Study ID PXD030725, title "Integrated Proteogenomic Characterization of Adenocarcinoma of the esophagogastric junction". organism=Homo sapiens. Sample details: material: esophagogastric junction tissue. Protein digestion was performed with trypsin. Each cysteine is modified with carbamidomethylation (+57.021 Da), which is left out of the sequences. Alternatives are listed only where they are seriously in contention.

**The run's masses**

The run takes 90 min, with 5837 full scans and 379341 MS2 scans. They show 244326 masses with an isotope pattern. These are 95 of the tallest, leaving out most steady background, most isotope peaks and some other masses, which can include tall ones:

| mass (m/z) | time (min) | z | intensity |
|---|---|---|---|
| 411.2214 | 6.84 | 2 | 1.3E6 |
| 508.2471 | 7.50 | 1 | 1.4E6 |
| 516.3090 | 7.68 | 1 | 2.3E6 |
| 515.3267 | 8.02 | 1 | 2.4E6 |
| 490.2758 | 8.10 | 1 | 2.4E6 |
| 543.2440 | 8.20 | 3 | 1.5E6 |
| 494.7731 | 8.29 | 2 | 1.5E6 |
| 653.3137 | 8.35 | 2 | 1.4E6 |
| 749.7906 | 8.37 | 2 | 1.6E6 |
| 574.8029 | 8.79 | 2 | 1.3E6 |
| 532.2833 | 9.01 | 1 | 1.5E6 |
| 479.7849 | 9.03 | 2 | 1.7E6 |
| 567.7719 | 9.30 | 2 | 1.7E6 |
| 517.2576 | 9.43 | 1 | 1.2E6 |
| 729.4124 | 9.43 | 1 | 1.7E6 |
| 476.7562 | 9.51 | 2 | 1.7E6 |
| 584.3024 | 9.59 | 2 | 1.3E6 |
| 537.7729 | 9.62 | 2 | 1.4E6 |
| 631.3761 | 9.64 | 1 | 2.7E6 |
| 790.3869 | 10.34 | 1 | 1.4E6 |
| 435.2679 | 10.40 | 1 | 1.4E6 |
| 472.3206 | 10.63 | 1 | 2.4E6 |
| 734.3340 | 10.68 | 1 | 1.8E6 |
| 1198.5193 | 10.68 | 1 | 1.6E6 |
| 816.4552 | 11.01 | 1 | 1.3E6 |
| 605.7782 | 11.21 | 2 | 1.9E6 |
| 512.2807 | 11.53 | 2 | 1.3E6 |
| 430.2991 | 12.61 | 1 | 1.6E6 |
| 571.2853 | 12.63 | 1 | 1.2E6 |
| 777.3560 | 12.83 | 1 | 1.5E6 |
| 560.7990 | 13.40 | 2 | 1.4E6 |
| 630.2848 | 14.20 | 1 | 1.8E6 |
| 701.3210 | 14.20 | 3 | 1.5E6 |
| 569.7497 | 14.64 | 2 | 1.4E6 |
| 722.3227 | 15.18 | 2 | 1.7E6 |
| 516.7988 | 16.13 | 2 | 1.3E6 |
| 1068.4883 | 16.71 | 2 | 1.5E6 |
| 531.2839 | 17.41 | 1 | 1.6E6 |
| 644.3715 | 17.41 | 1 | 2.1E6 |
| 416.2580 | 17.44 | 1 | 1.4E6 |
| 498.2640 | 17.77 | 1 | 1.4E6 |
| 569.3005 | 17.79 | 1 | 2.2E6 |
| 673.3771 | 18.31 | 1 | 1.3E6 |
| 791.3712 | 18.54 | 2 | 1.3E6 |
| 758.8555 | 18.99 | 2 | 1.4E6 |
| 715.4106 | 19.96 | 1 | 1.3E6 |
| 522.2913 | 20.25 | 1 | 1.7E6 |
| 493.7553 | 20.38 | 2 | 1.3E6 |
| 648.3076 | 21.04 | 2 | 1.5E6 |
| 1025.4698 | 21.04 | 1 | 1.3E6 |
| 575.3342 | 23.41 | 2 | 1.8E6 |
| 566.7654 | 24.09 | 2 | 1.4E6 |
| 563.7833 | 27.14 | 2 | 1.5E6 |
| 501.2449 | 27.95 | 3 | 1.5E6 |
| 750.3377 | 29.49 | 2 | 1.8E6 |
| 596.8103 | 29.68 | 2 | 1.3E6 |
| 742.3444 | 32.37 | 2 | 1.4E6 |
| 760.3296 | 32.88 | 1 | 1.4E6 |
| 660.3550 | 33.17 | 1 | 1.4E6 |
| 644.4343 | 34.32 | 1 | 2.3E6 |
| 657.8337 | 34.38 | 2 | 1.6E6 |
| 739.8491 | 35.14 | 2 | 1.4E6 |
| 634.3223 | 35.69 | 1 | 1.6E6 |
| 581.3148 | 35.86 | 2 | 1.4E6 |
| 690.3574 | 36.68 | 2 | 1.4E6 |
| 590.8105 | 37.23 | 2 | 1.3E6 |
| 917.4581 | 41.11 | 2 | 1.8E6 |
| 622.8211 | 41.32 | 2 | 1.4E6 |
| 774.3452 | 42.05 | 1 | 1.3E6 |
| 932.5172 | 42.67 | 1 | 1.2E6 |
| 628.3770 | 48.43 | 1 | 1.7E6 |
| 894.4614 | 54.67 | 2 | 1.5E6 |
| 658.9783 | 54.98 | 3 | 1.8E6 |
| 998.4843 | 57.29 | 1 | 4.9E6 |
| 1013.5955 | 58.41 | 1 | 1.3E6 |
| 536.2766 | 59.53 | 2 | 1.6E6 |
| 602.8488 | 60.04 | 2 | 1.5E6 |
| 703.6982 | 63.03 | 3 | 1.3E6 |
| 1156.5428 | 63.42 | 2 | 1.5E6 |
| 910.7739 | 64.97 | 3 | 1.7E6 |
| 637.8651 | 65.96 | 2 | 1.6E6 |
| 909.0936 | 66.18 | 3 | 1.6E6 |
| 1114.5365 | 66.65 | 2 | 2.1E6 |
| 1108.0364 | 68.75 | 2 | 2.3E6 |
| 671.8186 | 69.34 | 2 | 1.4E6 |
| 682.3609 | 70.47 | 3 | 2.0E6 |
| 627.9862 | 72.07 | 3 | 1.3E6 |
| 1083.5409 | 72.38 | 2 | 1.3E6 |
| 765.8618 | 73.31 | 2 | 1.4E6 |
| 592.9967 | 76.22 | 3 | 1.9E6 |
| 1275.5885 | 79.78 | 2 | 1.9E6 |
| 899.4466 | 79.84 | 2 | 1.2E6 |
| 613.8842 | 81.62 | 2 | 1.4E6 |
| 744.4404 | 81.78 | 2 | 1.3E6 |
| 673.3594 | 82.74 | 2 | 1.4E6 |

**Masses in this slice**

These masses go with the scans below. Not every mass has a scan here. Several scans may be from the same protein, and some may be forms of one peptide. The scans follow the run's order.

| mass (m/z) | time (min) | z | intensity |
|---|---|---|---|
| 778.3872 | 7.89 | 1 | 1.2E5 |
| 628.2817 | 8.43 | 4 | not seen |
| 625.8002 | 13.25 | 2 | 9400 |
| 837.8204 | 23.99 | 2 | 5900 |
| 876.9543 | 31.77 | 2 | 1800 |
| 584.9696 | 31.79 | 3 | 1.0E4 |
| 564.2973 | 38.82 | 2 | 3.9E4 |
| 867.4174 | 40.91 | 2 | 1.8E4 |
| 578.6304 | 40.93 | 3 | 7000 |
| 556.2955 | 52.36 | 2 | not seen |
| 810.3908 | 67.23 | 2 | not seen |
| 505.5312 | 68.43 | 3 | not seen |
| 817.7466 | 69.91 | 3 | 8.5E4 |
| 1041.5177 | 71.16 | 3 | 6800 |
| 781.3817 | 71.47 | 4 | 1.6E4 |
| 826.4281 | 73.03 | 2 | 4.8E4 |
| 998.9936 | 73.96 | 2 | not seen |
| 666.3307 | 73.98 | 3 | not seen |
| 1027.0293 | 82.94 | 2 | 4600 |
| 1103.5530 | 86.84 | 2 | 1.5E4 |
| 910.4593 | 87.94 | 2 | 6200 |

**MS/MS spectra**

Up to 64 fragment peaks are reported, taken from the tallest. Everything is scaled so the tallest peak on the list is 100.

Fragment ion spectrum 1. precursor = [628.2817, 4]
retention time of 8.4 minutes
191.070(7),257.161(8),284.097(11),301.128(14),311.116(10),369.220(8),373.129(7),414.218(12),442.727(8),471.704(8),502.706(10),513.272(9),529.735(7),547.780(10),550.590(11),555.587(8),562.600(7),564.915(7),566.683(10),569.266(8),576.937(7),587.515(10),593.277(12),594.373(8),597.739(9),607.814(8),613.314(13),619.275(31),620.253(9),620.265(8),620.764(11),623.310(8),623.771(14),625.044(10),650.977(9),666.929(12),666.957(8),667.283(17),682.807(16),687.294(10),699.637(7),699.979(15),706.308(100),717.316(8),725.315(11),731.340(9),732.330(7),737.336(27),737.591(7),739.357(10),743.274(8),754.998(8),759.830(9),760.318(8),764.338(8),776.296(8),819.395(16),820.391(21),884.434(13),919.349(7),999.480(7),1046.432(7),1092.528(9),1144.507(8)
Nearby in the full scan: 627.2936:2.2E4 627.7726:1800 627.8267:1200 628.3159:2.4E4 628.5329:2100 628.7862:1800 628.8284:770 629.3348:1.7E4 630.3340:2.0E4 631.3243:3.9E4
Peak identities: 301.128 b2, 414.218 b3, 513.272 b4, 569.266 b9²⁺, 587.515 y22⁴⁺, 619.275 y6, 623.771 precursor-H2O⁴⁺, 687.294 y14²⁺, 699.637 y20³⁺, 706.308 y7, 725.315 b13-H2O²⁺, 737.336 y21³⁺, 760.318 b21³⁺, 819.395 y8
Call: YHLVDKEHDSGEGSHISGQSN(deam)GR - 80%; or YHLVDKEHDSGEGSHISGQ(deam)SNGR - 10%
Localization is not certain.
Source protein: Protein argonaute-1 (AGO1, Q9UL18)

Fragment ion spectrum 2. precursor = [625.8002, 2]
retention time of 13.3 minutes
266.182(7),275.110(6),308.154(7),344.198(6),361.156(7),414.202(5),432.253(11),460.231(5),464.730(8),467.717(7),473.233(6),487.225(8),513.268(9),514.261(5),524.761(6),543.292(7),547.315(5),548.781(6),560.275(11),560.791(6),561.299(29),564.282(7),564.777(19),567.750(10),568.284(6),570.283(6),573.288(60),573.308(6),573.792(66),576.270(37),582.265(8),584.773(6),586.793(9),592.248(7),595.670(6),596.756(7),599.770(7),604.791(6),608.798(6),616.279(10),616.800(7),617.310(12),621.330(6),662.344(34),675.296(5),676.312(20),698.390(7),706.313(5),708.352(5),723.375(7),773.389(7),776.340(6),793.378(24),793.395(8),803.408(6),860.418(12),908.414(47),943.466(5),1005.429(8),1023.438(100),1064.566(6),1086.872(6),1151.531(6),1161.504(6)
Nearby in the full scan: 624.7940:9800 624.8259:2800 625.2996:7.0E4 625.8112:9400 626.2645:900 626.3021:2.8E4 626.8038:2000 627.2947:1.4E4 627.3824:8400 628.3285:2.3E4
Peak identities: 432.253 y4, 543.292 y5-H2O, 561.299 y5, 567.750 y10-NH3²⁺, 576.270 y10²⁺, 616.800 precursor-H2O²⁺, 662.344 y6, 793.395 y7, 908.414 y8, 1005.429 y9-H2O, 1023.438 y9, 1151.531 y10
Call: VKDDMTEVTGR - 99%
Source protein: Protein argonaute-1 (AGO1, Q9UL18)

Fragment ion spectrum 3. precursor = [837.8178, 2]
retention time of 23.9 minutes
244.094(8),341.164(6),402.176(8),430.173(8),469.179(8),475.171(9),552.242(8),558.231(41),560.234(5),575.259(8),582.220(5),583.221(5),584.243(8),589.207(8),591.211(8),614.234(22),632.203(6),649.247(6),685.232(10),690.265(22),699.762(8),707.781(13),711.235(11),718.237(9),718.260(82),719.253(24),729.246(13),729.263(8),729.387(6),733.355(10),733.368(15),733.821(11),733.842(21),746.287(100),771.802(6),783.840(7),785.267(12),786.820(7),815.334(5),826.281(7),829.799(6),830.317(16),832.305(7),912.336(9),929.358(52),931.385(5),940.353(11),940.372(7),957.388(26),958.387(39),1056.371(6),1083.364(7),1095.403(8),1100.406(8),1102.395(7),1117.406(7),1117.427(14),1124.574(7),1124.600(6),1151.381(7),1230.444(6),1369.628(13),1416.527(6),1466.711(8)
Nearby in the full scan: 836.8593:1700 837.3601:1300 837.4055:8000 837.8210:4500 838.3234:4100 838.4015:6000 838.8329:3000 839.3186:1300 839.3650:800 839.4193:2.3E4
Peak identities: 244.094 b3, 402.176 a4, 430.173 b4, 558.231 b5, 614.234 int(PGCGNQ), 632.203 y6-NH3, 649.247 y6, 690.265 a6, 718.260 b6, 729.263 y7-NH3, 746.287 y7, 912.336 b8-NH3, 929.358 b8, 940.353 y9-NH3, 957.388 y9, 1100.406 y10-NH3, 1117.406 y10
Call: AGDWQCPNPGCGNQN - 90%
Source protein: RNA-binding protein EWS (EWSR1, Q01844)

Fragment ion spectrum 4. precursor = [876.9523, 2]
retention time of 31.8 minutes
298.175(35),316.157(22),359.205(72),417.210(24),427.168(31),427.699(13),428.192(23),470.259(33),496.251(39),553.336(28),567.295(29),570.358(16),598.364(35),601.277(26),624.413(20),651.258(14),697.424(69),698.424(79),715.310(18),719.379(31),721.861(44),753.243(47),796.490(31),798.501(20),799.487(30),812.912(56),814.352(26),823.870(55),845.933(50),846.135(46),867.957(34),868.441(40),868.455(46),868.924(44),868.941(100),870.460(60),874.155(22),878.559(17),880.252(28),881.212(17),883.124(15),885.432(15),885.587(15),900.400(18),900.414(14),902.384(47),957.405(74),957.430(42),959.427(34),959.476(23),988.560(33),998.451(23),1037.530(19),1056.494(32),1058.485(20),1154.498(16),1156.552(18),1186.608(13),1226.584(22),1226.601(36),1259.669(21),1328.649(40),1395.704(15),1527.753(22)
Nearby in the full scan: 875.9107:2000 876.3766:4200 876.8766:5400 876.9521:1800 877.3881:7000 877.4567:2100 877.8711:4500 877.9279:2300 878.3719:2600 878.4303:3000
Peak identities: 298.175 int(PSI), 359.205 y3, 470.259 int(PSITA), 567.295 y5, 570.358 a6, 598.364 b6, 697.424 b7, 796.490 b8, 812.912 y16²⁺, 867.957 precursor-H2O²⁺, 868.441 precursor-NH3²⁺, 868.455 precursor-H2O²⁺ M+1, 900.400 y8, 957.430 y9, 1056.494 y10, 1186.608 b12, 1226.601 y12, 1527.753 y15
Call: KPSITAVVGSMDAHPSR - 99%
Source protein: Protein argonaute-1 (AGO1, Q9UL18)

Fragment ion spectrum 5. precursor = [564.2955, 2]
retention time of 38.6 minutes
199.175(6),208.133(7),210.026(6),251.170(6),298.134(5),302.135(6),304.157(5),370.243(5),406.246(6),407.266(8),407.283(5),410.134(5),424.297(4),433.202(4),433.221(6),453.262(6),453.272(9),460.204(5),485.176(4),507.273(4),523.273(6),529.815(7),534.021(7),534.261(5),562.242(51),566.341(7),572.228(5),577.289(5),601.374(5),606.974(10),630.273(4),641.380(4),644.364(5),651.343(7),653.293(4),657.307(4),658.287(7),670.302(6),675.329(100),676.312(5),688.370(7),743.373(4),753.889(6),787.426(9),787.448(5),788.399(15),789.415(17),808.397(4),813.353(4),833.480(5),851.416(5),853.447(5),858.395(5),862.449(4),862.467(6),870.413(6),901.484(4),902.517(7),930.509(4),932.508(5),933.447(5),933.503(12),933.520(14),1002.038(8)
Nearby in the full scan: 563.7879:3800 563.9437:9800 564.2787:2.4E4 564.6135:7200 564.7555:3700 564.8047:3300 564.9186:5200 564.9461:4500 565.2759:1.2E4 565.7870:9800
Peak identities: 304.157 y2, 433.202 y3, 453.272 b4, 562.242 y4, 566.341 b5, 657.307 y5-H2O, 658.287 y5-NH3, 675.329 y5, 788.399 y6, 901.484 y7
Call: EPLILEEER - 99%
Source protein: WD repeat-containing protein 3 (WDR3, Q9UNX4)

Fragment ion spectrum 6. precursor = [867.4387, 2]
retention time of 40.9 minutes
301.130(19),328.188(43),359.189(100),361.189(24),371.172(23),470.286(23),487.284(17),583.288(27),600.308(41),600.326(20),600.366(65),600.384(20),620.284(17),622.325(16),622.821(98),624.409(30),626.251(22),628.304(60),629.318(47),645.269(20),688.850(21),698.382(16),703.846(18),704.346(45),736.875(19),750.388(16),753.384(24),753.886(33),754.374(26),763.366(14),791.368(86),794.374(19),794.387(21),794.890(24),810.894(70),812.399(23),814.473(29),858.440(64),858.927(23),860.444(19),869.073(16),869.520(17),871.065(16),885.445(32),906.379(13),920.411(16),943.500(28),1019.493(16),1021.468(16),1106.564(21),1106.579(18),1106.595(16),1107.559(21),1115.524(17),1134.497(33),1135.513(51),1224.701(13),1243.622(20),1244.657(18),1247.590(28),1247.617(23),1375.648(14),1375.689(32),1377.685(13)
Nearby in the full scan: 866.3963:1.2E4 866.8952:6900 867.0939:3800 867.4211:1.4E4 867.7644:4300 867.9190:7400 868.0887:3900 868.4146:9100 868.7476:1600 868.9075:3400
Peak identities: 301.130 int(YH), 328.188 b3, 359.189 y3, 487.284 y4, 600.308 a5, 600.366 y5, 622.325 y10²⁺, 628.304 b5, 698.382 y6-NH3, 703.846 y11²⁺, 736.875 b12²⁺, 753.384 y12²⁺, 753.886 y12²⁺ M+1, 791.368 b6, 794.387 b13²⁺, 794.890 b13²⁺ M+1, 810.894 y13²⁺, 814.473 y7, 858.440 precursor-H2O²⁺, 858.927 precursor-NH3²⁺, 920.411 b7, 943.500 y8, 1019.493 b8, 1106.579 y9, 1134.497 b9, 1243.622 y10, 1247.590 b10, 1375.689 b11
Call: IDVYHYEVDIKPDK - 99%
Source protein: Protein argonaute-1 (AGO1, Q9UL18)

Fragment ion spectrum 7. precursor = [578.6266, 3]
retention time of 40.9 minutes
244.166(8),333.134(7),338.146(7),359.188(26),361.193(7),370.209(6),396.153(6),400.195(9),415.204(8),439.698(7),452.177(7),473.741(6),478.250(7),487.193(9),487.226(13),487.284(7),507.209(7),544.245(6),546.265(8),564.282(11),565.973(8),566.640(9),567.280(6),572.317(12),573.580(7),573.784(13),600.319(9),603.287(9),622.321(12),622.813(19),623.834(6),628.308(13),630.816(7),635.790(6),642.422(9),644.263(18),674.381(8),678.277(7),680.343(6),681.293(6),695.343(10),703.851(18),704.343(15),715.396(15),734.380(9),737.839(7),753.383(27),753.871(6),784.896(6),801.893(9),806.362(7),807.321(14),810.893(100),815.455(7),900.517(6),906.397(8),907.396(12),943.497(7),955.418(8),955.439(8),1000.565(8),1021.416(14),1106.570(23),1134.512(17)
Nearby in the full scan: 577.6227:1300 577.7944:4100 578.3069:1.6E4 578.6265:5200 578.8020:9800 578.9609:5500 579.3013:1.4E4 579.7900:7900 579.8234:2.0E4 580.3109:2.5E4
The same neutral mass as scan 6, at another charge and at about the same time. Recurring here: scan 6's y3, y4, y8, y9, y10²⁺, y11²⁺, y12²⁺ and y13²⁺.
Peak identities: 359.188 y3, 400.195 int(VYH), 487.284 y4, 507.209 int(YEVD), 622.321 y10²⁺, 628.308 b5, 695.343 y11-NH3²⁺, 703.851 y11²⁺, 715.396 y6, 753.383 y12²⁺, 801.893 y13-H2O²⁺, 810.893 y13²⁺, 943.497 y8, 1106.570 y9, 1134.512 b9
Call: IDVYHYEVDIKPDK - 99%
Source protein: Protein argonaute-1 (AGO1, Q9UL18)

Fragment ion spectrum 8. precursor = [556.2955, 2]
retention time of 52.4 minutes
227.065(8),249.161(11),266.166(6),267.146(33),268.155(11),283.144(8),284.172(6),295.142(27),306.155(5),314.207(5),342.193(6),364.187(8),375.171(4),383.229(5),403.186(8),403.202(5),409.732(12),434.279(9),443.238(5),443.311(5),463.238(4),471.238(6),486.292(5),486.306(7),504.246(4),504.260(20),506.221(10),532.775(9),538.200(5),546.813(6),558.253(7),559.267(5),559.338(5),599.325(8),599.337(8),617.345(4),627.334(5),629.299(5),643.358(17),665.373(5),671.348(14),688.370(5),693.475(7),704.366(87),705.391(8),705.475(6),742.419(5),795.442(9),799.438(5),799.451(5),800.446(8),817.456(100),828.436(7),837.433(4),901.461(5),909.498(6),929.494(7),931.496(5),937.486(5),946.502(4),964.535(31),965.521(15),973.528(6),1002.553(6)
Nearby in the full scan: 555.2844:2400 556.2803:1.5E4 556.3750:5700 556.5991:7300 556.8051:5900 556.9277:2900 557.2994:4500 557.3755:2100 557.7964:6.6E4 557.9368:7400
Peak identities: 267.146 a2, 284.172 y2, 295.142 b2, 314.207 int(LSL), 364.187 int(SLY), 471.238 int(LYGH), 504.260 y4, 617.345 y5, 704.366 y6, 799.451 y7-H2O, 817.456 y7, 828.436 b7, 946.502 y8-H2O, 964.535 y8
Call: FFLSLYGHK - 99%
Source protein: WD repeat-containing protein 3 (WDR3, Q9UNX4)

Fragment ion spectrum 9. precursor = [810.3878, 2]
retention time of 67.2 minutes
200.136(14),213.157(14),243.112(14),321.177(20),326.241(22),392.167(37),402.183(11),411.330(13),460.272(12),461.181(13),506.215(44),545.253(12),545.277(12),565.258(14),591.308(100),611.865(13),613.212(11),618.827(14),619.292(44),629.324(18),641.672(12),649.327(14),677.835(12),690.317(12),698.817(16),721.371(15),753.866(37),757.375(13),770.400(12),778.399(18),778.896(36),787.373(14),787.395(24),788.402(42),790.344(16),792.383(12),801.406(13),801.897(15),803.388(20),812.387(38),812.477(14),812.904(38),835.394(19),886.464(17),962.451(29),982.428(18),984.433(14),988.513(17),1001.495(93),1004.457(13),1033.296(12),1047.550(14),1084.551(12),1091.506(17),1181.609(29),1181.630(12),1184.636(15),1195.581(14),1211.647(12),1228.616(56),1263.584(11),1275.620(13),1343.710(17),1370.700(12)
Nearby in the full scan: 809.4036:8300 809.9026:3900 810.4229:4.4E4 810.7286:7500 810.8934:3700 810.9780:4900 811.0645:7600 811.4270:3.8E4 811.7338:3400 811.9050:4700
Peak identities: 392.167 b3, 506.215 b4, 619.292 b5, 629.324 y5, 787.395 y7, 886.464 y8, 1001.495 y9, 1228.616 y11
Call: M(ox)MLNIDVSATAFYK - 70%; or MM(ox)LNIDVSATAFYK - 20%
Localization is not certain.
Source protein: Protein argonaute-1 (AGO1, Q9UL18) (or a close relative)

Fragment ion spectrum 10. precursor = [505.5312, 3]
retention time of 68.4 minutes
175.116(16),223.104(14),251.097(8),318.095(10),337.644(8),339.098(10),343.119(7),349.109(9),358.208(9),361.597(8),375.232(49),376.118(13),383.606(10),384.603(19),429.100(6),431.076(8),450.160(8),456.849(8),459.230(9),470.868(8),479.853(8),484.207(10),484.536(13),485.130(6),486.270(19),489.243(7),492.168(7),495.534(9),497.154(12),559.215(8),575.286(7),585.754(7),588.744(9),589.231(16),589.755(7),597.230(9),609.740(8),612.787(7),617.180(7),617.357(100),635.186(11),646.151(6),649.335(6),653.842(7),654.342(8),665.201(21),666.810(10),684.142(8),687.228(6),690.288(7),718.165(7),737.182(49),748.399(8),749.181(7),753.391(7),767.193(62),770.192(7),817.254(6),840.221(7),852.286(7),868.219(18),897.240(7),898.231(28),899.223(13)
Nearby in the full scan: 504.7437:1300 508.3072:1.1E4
Peak identities: none
Call: no reliable match

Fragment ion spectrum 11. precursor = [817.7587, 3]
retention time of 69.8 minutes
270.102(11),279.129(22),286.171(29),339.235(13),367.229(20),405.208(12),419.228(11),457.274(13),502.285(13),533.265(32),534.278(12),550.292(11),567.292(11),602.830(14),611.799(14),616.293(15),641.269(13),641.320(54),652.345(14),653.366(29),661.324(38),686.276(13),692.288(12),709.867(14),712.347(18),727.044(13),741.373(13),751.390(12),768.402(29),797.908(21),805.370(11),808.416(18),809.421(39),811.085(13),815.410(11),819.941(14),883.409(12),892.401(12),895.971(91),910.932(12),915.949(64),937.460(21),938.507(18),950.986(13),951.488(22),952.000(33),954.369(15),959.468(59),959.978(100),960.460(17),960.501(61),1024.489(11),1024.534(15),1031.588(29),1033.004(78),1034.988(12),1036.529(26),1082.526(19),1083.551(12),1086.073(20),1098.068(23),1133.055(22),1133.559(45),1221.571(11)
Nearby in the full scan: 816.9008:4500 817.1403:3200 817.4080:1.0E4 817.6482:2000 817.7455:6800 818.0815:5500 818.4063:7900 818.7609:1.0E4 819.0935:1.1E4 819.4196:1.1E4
Peak identities: 405.208 b4, 457.274 int(PVIF), 533.265 b5, 641.320 y7, 661.324 b6, 741.373 y15²⁺, 797.908 y16²⁺, 895.971 y18²⁺, 950.986 y19-H2O²⁺, 951.488 y19-NH3²⁺, 1221.571 y13
Call: SAVFQQPVIFLGADVTHPPAGDGK - 90%
Source protein: Protein argonaute-1 (AGO1, Q9UL18)

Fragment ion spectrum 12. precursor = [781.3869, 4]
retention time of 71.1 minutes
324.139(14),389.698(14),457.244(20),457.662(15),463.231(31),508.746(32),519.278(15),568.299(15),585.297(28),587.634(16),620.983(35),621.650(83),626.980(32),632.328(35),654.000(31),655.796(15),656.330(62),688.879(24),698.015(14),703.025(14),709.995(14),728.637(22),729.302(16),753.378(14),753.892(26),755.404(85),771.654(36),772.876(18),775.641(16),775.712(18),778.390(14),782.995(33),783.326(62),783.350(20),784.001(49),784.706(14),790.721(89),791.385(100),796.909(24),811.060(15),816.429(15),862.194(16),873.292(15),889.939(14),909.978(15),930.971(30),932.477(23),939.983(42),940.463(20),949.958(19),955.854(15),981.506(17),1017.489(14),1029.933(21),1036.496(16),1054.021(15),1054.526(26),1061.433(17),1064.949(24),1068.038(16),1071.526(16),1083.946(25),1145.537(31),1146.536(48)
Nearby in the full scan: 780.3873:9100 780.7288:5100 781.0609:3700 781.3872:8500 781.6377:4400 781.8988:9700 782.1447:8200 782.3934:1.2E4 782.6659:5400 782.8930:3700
Peak identities: 389.698 b7²⁺, 457.244 y3, 463.231 b8²⁺, 508.746 y8²⁺, 568.299 b10²⁺, 585.297 y4, 626.980 b17³⁺, 632.328 b11²⁺, 656.330 y5, 688.879 b12²⁺, 703.025 b19³⁺, 753.378 b13²⁺, 755.404 y6, 778.390 b7, 796.909 b14²⁺, 930.971 b17-H2O²⁺, 939.983 b17²⁺, 1054.021 b19²⁺, 1054.526 b19²⁺ M+1, 1145.537 y9
Call: RPASHQTFPLQLESGQTVECTVAQYFK - 99%
Source protein: Protein argonaute-1 (AGO1, Q9UL18)

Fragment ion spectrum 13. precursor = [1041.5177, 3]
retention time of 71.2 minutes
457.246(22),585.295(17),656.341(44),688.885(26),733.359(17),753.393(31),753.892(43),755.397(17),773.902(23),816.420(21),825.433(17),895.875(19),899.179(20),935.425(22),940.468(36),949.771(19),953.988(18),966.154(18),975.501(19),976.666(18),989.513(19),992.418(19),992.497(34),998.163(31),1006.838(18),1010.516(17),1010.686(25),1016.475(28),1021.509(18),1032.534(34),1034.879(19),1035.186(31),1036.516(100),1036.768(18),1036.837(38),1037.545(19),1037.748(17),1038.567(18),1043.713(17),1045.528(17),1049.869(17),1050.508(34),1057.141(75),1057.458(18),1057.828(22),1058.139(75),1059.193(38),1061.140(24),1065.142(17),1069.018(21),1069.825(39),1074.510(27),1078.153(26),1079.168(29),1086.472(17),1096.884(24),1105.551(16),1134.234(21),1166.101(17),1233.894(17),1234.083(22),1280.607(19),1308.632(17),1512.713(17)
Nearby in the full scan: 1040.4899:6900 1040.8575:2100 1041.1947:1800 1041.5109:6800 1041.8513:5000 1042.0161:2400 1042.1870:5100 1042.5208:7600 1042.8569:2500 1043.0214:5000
Same neutral mass as scan 12, in a different charge state and at about the same time. Recurring here: that scan's b12²⁺, b13²⁺, y3, y4, y5 and y6.
Peak identities: 457.246 y3, 585.295 y4, 656.341 y5, 688.885 b12²⁺, 753.393 b13²⁺, 753.892 b13²⁺ M+1, 755.397 y6, 816.420 b15-H2O²⁺, 825.433 b15²⁺, 989.513 b18²⁺, 1016.475 y8, 1045.528 b19-NH3²⁺, 1234.083 b22²⁺, 1512.713 y13-H2O
Call: RPASHQTFPLQLESGQTVECTVAQYFK - 90%
Source protein: Protein argonaute-1 (AGO1, Q9UL18)

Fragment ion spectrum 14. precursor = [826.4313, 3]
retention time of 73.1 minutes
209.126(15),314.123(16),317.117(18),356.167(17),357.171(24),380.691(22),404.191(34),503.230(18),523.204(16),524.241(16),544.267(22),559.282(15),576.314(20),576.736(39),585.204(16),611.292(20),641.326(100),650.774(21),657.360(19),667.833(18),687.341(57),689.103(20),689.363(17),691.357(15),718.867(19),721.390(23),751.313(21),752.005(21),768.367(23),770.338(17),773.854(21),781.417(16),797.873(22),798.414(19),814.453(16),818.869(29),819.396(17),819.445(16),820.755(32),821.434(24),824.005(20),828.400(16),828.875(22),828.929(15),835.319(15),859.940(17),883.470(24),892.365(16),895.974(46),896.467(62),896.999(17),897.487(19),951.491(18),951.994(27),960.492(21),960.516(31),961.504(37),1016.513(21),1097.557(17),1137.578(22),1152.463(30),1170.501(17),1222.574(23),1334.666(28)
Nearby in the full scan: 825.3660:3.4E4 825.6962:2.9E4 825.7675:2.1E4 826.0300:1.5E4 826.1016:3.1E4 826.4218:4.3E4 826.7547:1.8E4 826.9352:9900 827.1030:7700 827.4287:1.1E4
Peak identities: 380.691 y8-H2O²⁺, 404.191 int(FQQ), 544.267 y6, 559.282 b5, 611.292 y13²⁺, 641.326 y7, 667.833 y14²⁺, 687.341 b6, 820.755 precursor-NH3³⁺, 883.470 b8, 895.974 y18²⁺, 951.491 y19-NH3²⁺, 951.994 y19-NH3²⁺ M+1, 960.492 y10-H2O, 1097.557 y21²⁺, 1137.578 b22²⁺, 1334.666 y14
Call: PSVFQQPVIFLGADVTHPPAGDGK - 85%

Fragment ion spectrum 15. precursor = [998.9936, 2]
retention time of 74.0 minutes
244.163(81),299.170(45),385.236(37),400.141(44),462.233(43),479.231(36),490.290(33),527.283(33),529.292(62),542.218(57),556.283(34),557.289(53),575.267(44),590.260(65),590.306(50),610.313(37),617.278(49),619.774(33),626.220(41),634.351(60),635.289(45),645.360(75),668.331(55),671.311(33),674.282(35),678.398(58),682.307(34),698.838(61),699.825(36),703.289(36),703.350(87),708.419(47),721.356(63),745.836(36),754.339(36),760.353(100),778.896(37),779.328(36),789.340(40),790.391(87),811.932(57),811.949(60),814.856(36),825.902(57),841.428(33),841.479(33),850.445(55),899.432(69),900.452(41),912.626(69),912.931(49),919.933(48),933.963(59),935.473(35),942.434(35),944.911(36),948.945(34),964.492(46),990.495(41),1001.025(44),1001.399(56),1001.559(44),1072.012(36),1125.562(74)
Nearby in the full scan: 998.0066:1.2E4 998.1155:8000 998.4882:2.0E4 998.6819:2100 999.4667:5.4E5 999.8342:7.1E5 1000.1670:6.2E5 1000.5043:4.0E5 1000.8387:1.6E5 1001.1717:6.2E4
Peak identities: 244.163 y2, 490.290 y4, 556.283 b5, 671.311 b6, 721.356 y12²⁺, 745.836 b13-NH3²⁺, 754.339 b13²⁺
Call: SLFAHDDSVMYLQFVPK - 90%
Source protein: WD repeat-containing protein 3 (WDR3, Q9UNX4)

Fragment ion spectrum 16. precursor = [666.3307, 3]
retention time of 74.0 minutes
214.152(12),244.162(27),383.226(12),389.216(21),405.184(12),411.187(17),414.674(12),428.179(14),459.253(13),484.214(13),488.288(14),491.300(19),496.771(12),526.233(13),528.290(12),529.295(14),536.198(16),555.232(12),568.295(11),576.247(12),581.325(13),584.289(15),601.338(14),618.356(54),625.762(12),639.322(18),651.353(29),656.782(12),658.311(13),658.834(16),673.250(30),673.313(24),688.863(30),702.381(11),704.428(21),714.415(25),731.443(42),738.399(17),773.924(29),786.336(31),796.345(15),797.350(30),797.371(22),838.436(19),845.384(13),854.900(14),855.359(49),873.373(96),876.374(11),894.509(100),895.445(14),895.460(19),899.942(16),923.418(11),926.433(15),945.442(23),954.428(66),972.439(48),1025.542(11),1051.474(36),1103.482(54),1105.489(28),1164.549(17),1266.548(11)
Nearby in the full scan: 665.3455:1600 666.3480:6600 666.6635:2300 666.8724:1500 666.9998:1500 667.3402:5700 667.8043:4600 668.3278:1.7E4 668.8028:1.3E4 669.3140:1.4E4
Peak identities: 244.162 y2, 389.216 int(LQF), 428.179 b8-H2O²⁺, 488.288 int(LQFV), 601.338 y5-NH3, 618.356 y5, 714.415 y6-NH3, 731.443 y6, 786.336 b7, 855.359 b8-H2O, 873.373 b8, 894.509 y7, 954.428 b9-H2O, 972.439 b9, 1025.542 y8, 1103.482 b10, 1266.548 b11
Call: SLFAHDDSVMYLQFVPK - 90%
Source protein: WD repeat-containing protein 3 (WDR3, Q9UNX4)

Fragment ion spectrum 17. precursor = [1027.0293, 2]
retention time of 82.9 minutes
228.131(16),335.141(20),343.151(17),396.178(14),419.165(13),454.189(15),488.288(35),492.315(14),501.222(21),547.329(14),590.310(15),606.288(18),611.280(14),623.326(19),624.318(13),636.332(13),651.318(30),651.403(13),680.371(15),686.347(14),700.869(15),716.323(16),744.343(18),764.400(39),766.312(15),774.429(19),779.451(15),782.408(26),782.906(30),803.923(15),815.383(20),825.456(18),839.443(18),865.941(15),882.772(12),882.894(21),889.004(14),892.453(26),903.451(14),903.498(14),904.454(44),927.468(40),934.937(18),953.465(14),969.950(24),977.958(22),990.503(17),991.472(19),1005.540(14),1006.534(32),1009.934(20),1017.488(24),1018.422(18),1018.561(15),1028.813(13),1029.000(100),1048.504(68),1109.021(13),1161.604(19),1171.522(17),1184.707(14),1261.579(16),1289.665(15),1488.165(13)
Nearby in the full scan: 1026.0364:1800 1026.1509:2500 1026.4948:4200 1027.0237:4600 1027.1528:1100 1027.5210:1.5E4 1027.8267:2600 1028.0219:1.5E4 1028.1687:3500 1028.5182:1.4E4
Peak identities: 636.332 y11-H2O²⁺, 651.318 b5, 764.400 b6, 892.453 b7, 904.454 y7, 991.472 y8, 1005.540 b8, 1048.504 y9, 1161.604 y10, 1289.665 y11
Call: LFNEFIQLGSDVELICR - 90%
Source protein: WD repeat-containing protein 3 (WDR3, Q9UNX4)

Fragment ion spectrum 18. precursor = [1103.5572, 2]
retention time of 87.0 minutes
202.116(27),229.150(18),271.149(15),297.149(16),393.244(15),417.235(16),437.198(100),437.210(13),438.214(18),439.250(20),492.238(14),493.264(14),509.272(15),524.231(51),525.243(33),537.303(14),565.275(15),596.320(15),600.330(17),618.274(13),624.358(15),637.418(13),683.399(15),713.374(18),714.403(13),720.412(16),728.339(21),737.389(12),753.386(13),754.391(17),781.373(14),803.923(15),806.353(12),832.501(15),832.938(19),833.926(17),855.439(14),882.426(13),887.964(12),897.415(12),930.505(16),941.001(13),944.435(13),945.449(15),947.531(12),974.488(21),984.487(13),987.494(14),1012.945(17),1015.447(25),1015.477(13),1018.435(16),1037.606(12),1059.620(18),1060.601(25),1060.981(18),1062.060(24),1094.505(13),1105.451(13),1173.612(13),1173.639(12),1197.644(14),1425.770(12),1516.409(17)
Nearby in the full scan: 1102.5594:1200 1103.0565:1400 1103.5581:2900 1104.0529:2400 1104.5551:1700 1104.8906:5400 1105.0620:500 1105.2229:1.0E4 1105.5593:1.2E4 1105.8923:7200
Peak identities: 437.198 y4, 439.250 b4, 509.272 int(PLPSN), 524.231 y5, 737.389 b7, 781.373 y8, 930.505 b9-NH3, 944.435 y9, 947.531 b9, 1015.477 y10, 1060.601 b10, 1173.639 b11-H2O, 1425.770 b13
Call: EVPLPSNPILMAYGSISPSAY - 90%
Source protein: WD repeat-containing protein 3 (WDR3, Q9UNX4)

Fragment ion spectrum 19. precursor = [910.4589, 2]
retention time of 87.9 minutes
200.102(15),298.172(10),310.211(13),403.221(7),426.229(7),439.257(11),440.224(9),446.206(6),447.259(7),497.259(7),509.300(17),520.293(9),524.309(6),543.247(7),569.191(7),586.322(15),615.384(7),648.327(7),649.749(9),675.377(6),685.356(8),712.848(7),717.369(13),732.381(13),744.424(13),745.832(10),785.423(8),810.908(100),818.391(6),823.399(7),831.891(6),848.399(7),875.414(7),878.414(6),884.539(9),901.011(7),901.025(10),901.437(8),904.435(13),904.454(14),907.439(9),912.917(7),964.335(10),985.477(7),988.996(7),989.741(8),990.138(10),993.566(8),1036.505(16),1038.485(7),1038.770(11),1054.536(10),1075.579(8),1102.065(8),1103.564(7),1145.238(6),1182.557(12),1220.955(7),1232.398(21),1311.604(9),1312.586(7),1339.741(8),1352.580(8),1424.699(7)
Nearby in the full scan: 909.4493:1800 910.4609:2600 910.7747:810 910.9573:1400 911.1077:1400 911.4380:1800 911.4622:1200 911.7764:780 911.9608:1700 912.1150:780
Peak identities: 200.102 b2, 310.211 int(PVI), 439.257 int(PVIE), 509.300 b5, 586.322 int(PVIEF), 615.384 y5, 712.848 y11²⁺, 744.424 y6, 785.423 b7, 810.908 y13²⁺, 901.437 precursor-H2O²⁺, 904.454 y7, 1182.557 y9, 1311.604 y10, 1424.699 y11
Call: AQPVIEFMCEVLDIR - 99%
Source protein: Protein argonaute-1 (AGO1, Q9UL18)

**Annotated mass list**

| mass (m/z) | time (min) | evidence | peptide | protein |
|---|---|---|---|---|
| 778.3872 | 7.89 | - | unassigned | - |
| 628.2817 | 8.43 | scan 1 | YHLVDKEHDSGEGSHISGQSN(deam)GR (site uncertain) | AGO1 |
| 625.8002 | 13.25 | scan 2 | VKDDMTEVTGR | AGO1 |
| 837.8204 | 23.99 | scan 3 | AGDWQCPNPGCGNQN | EWSR1 |
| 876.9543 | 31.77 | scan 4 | KPSITAVVGSMDAHPSR | AGO1 |
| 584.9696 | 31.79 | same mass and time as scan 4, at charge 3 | KPSITAVVGSMDAHPSR | AGO1 |
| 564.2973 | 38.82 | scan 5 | EPLILEEER | WDR3 |
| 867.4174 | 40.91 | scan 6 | IDVYHYEVDIKPDK | AGO1 |
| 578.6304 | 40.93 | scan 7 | IDVYHYEVDIKPDK | AGO1 |
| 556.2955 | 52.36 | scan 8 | FFLSLYGHK | WDR3 |
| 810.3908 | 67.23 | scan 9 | M(ox)MLNIDVSATAFYK (site uncertain) | AGO1 (or a close relative) |
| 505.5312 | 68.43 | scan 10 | unassigned | - |
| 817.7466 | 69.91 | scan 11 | SAVFQQPVIFLGADVTHPPAGDGK | AGO1 |
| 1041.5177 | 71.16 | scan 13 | RPASHQTFPLQLESGQTVECTVAQYFK | AGO1 |
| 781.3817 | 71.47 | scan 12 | RPASHQTFPLQLESGQTVECTVAQYFK | AGO1 |
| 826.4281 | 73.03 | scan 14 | PSVFQQPVIFLGADVTHPPAGDGK | - |
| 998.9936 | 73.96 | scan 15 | SLFAHDDSVMYLQFVPK | WDR3 |
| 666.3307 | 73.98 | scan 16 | SLFAHDDSVMYLQFVPK | WDR3 |
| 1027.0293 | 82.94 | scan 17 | LFNEFIQLGSDVELICR | WDR3 |
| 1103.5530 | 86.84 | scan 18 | EVPLPSNPILMAYGSISPSAY | WDR3 |
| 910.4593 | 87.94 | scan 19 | AQPVIEFMCEVLDIR | AGO1 |

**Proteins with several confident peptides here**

- Scans 1, 2, 4, 6, 7, 9, 11, 12, 13 and 19: 8 peptides of Protein argonaute-1 (AGO1, Q9UL18). These scans cover residues 50-63, 211-239, 285-311, 399-409, 582-622 and 813-835 of its 857 residues. 1 of the peptides could also come from a close relative.
- Scans 5, 8, 15, 16, 17 and 18: 5 peptides of WD repeat-containing protein 3 (WDR3, Q9UNX4). These scans cover residues 583-591, 628-644, 707-715, 787-807 and 838-854 of its 943 residues.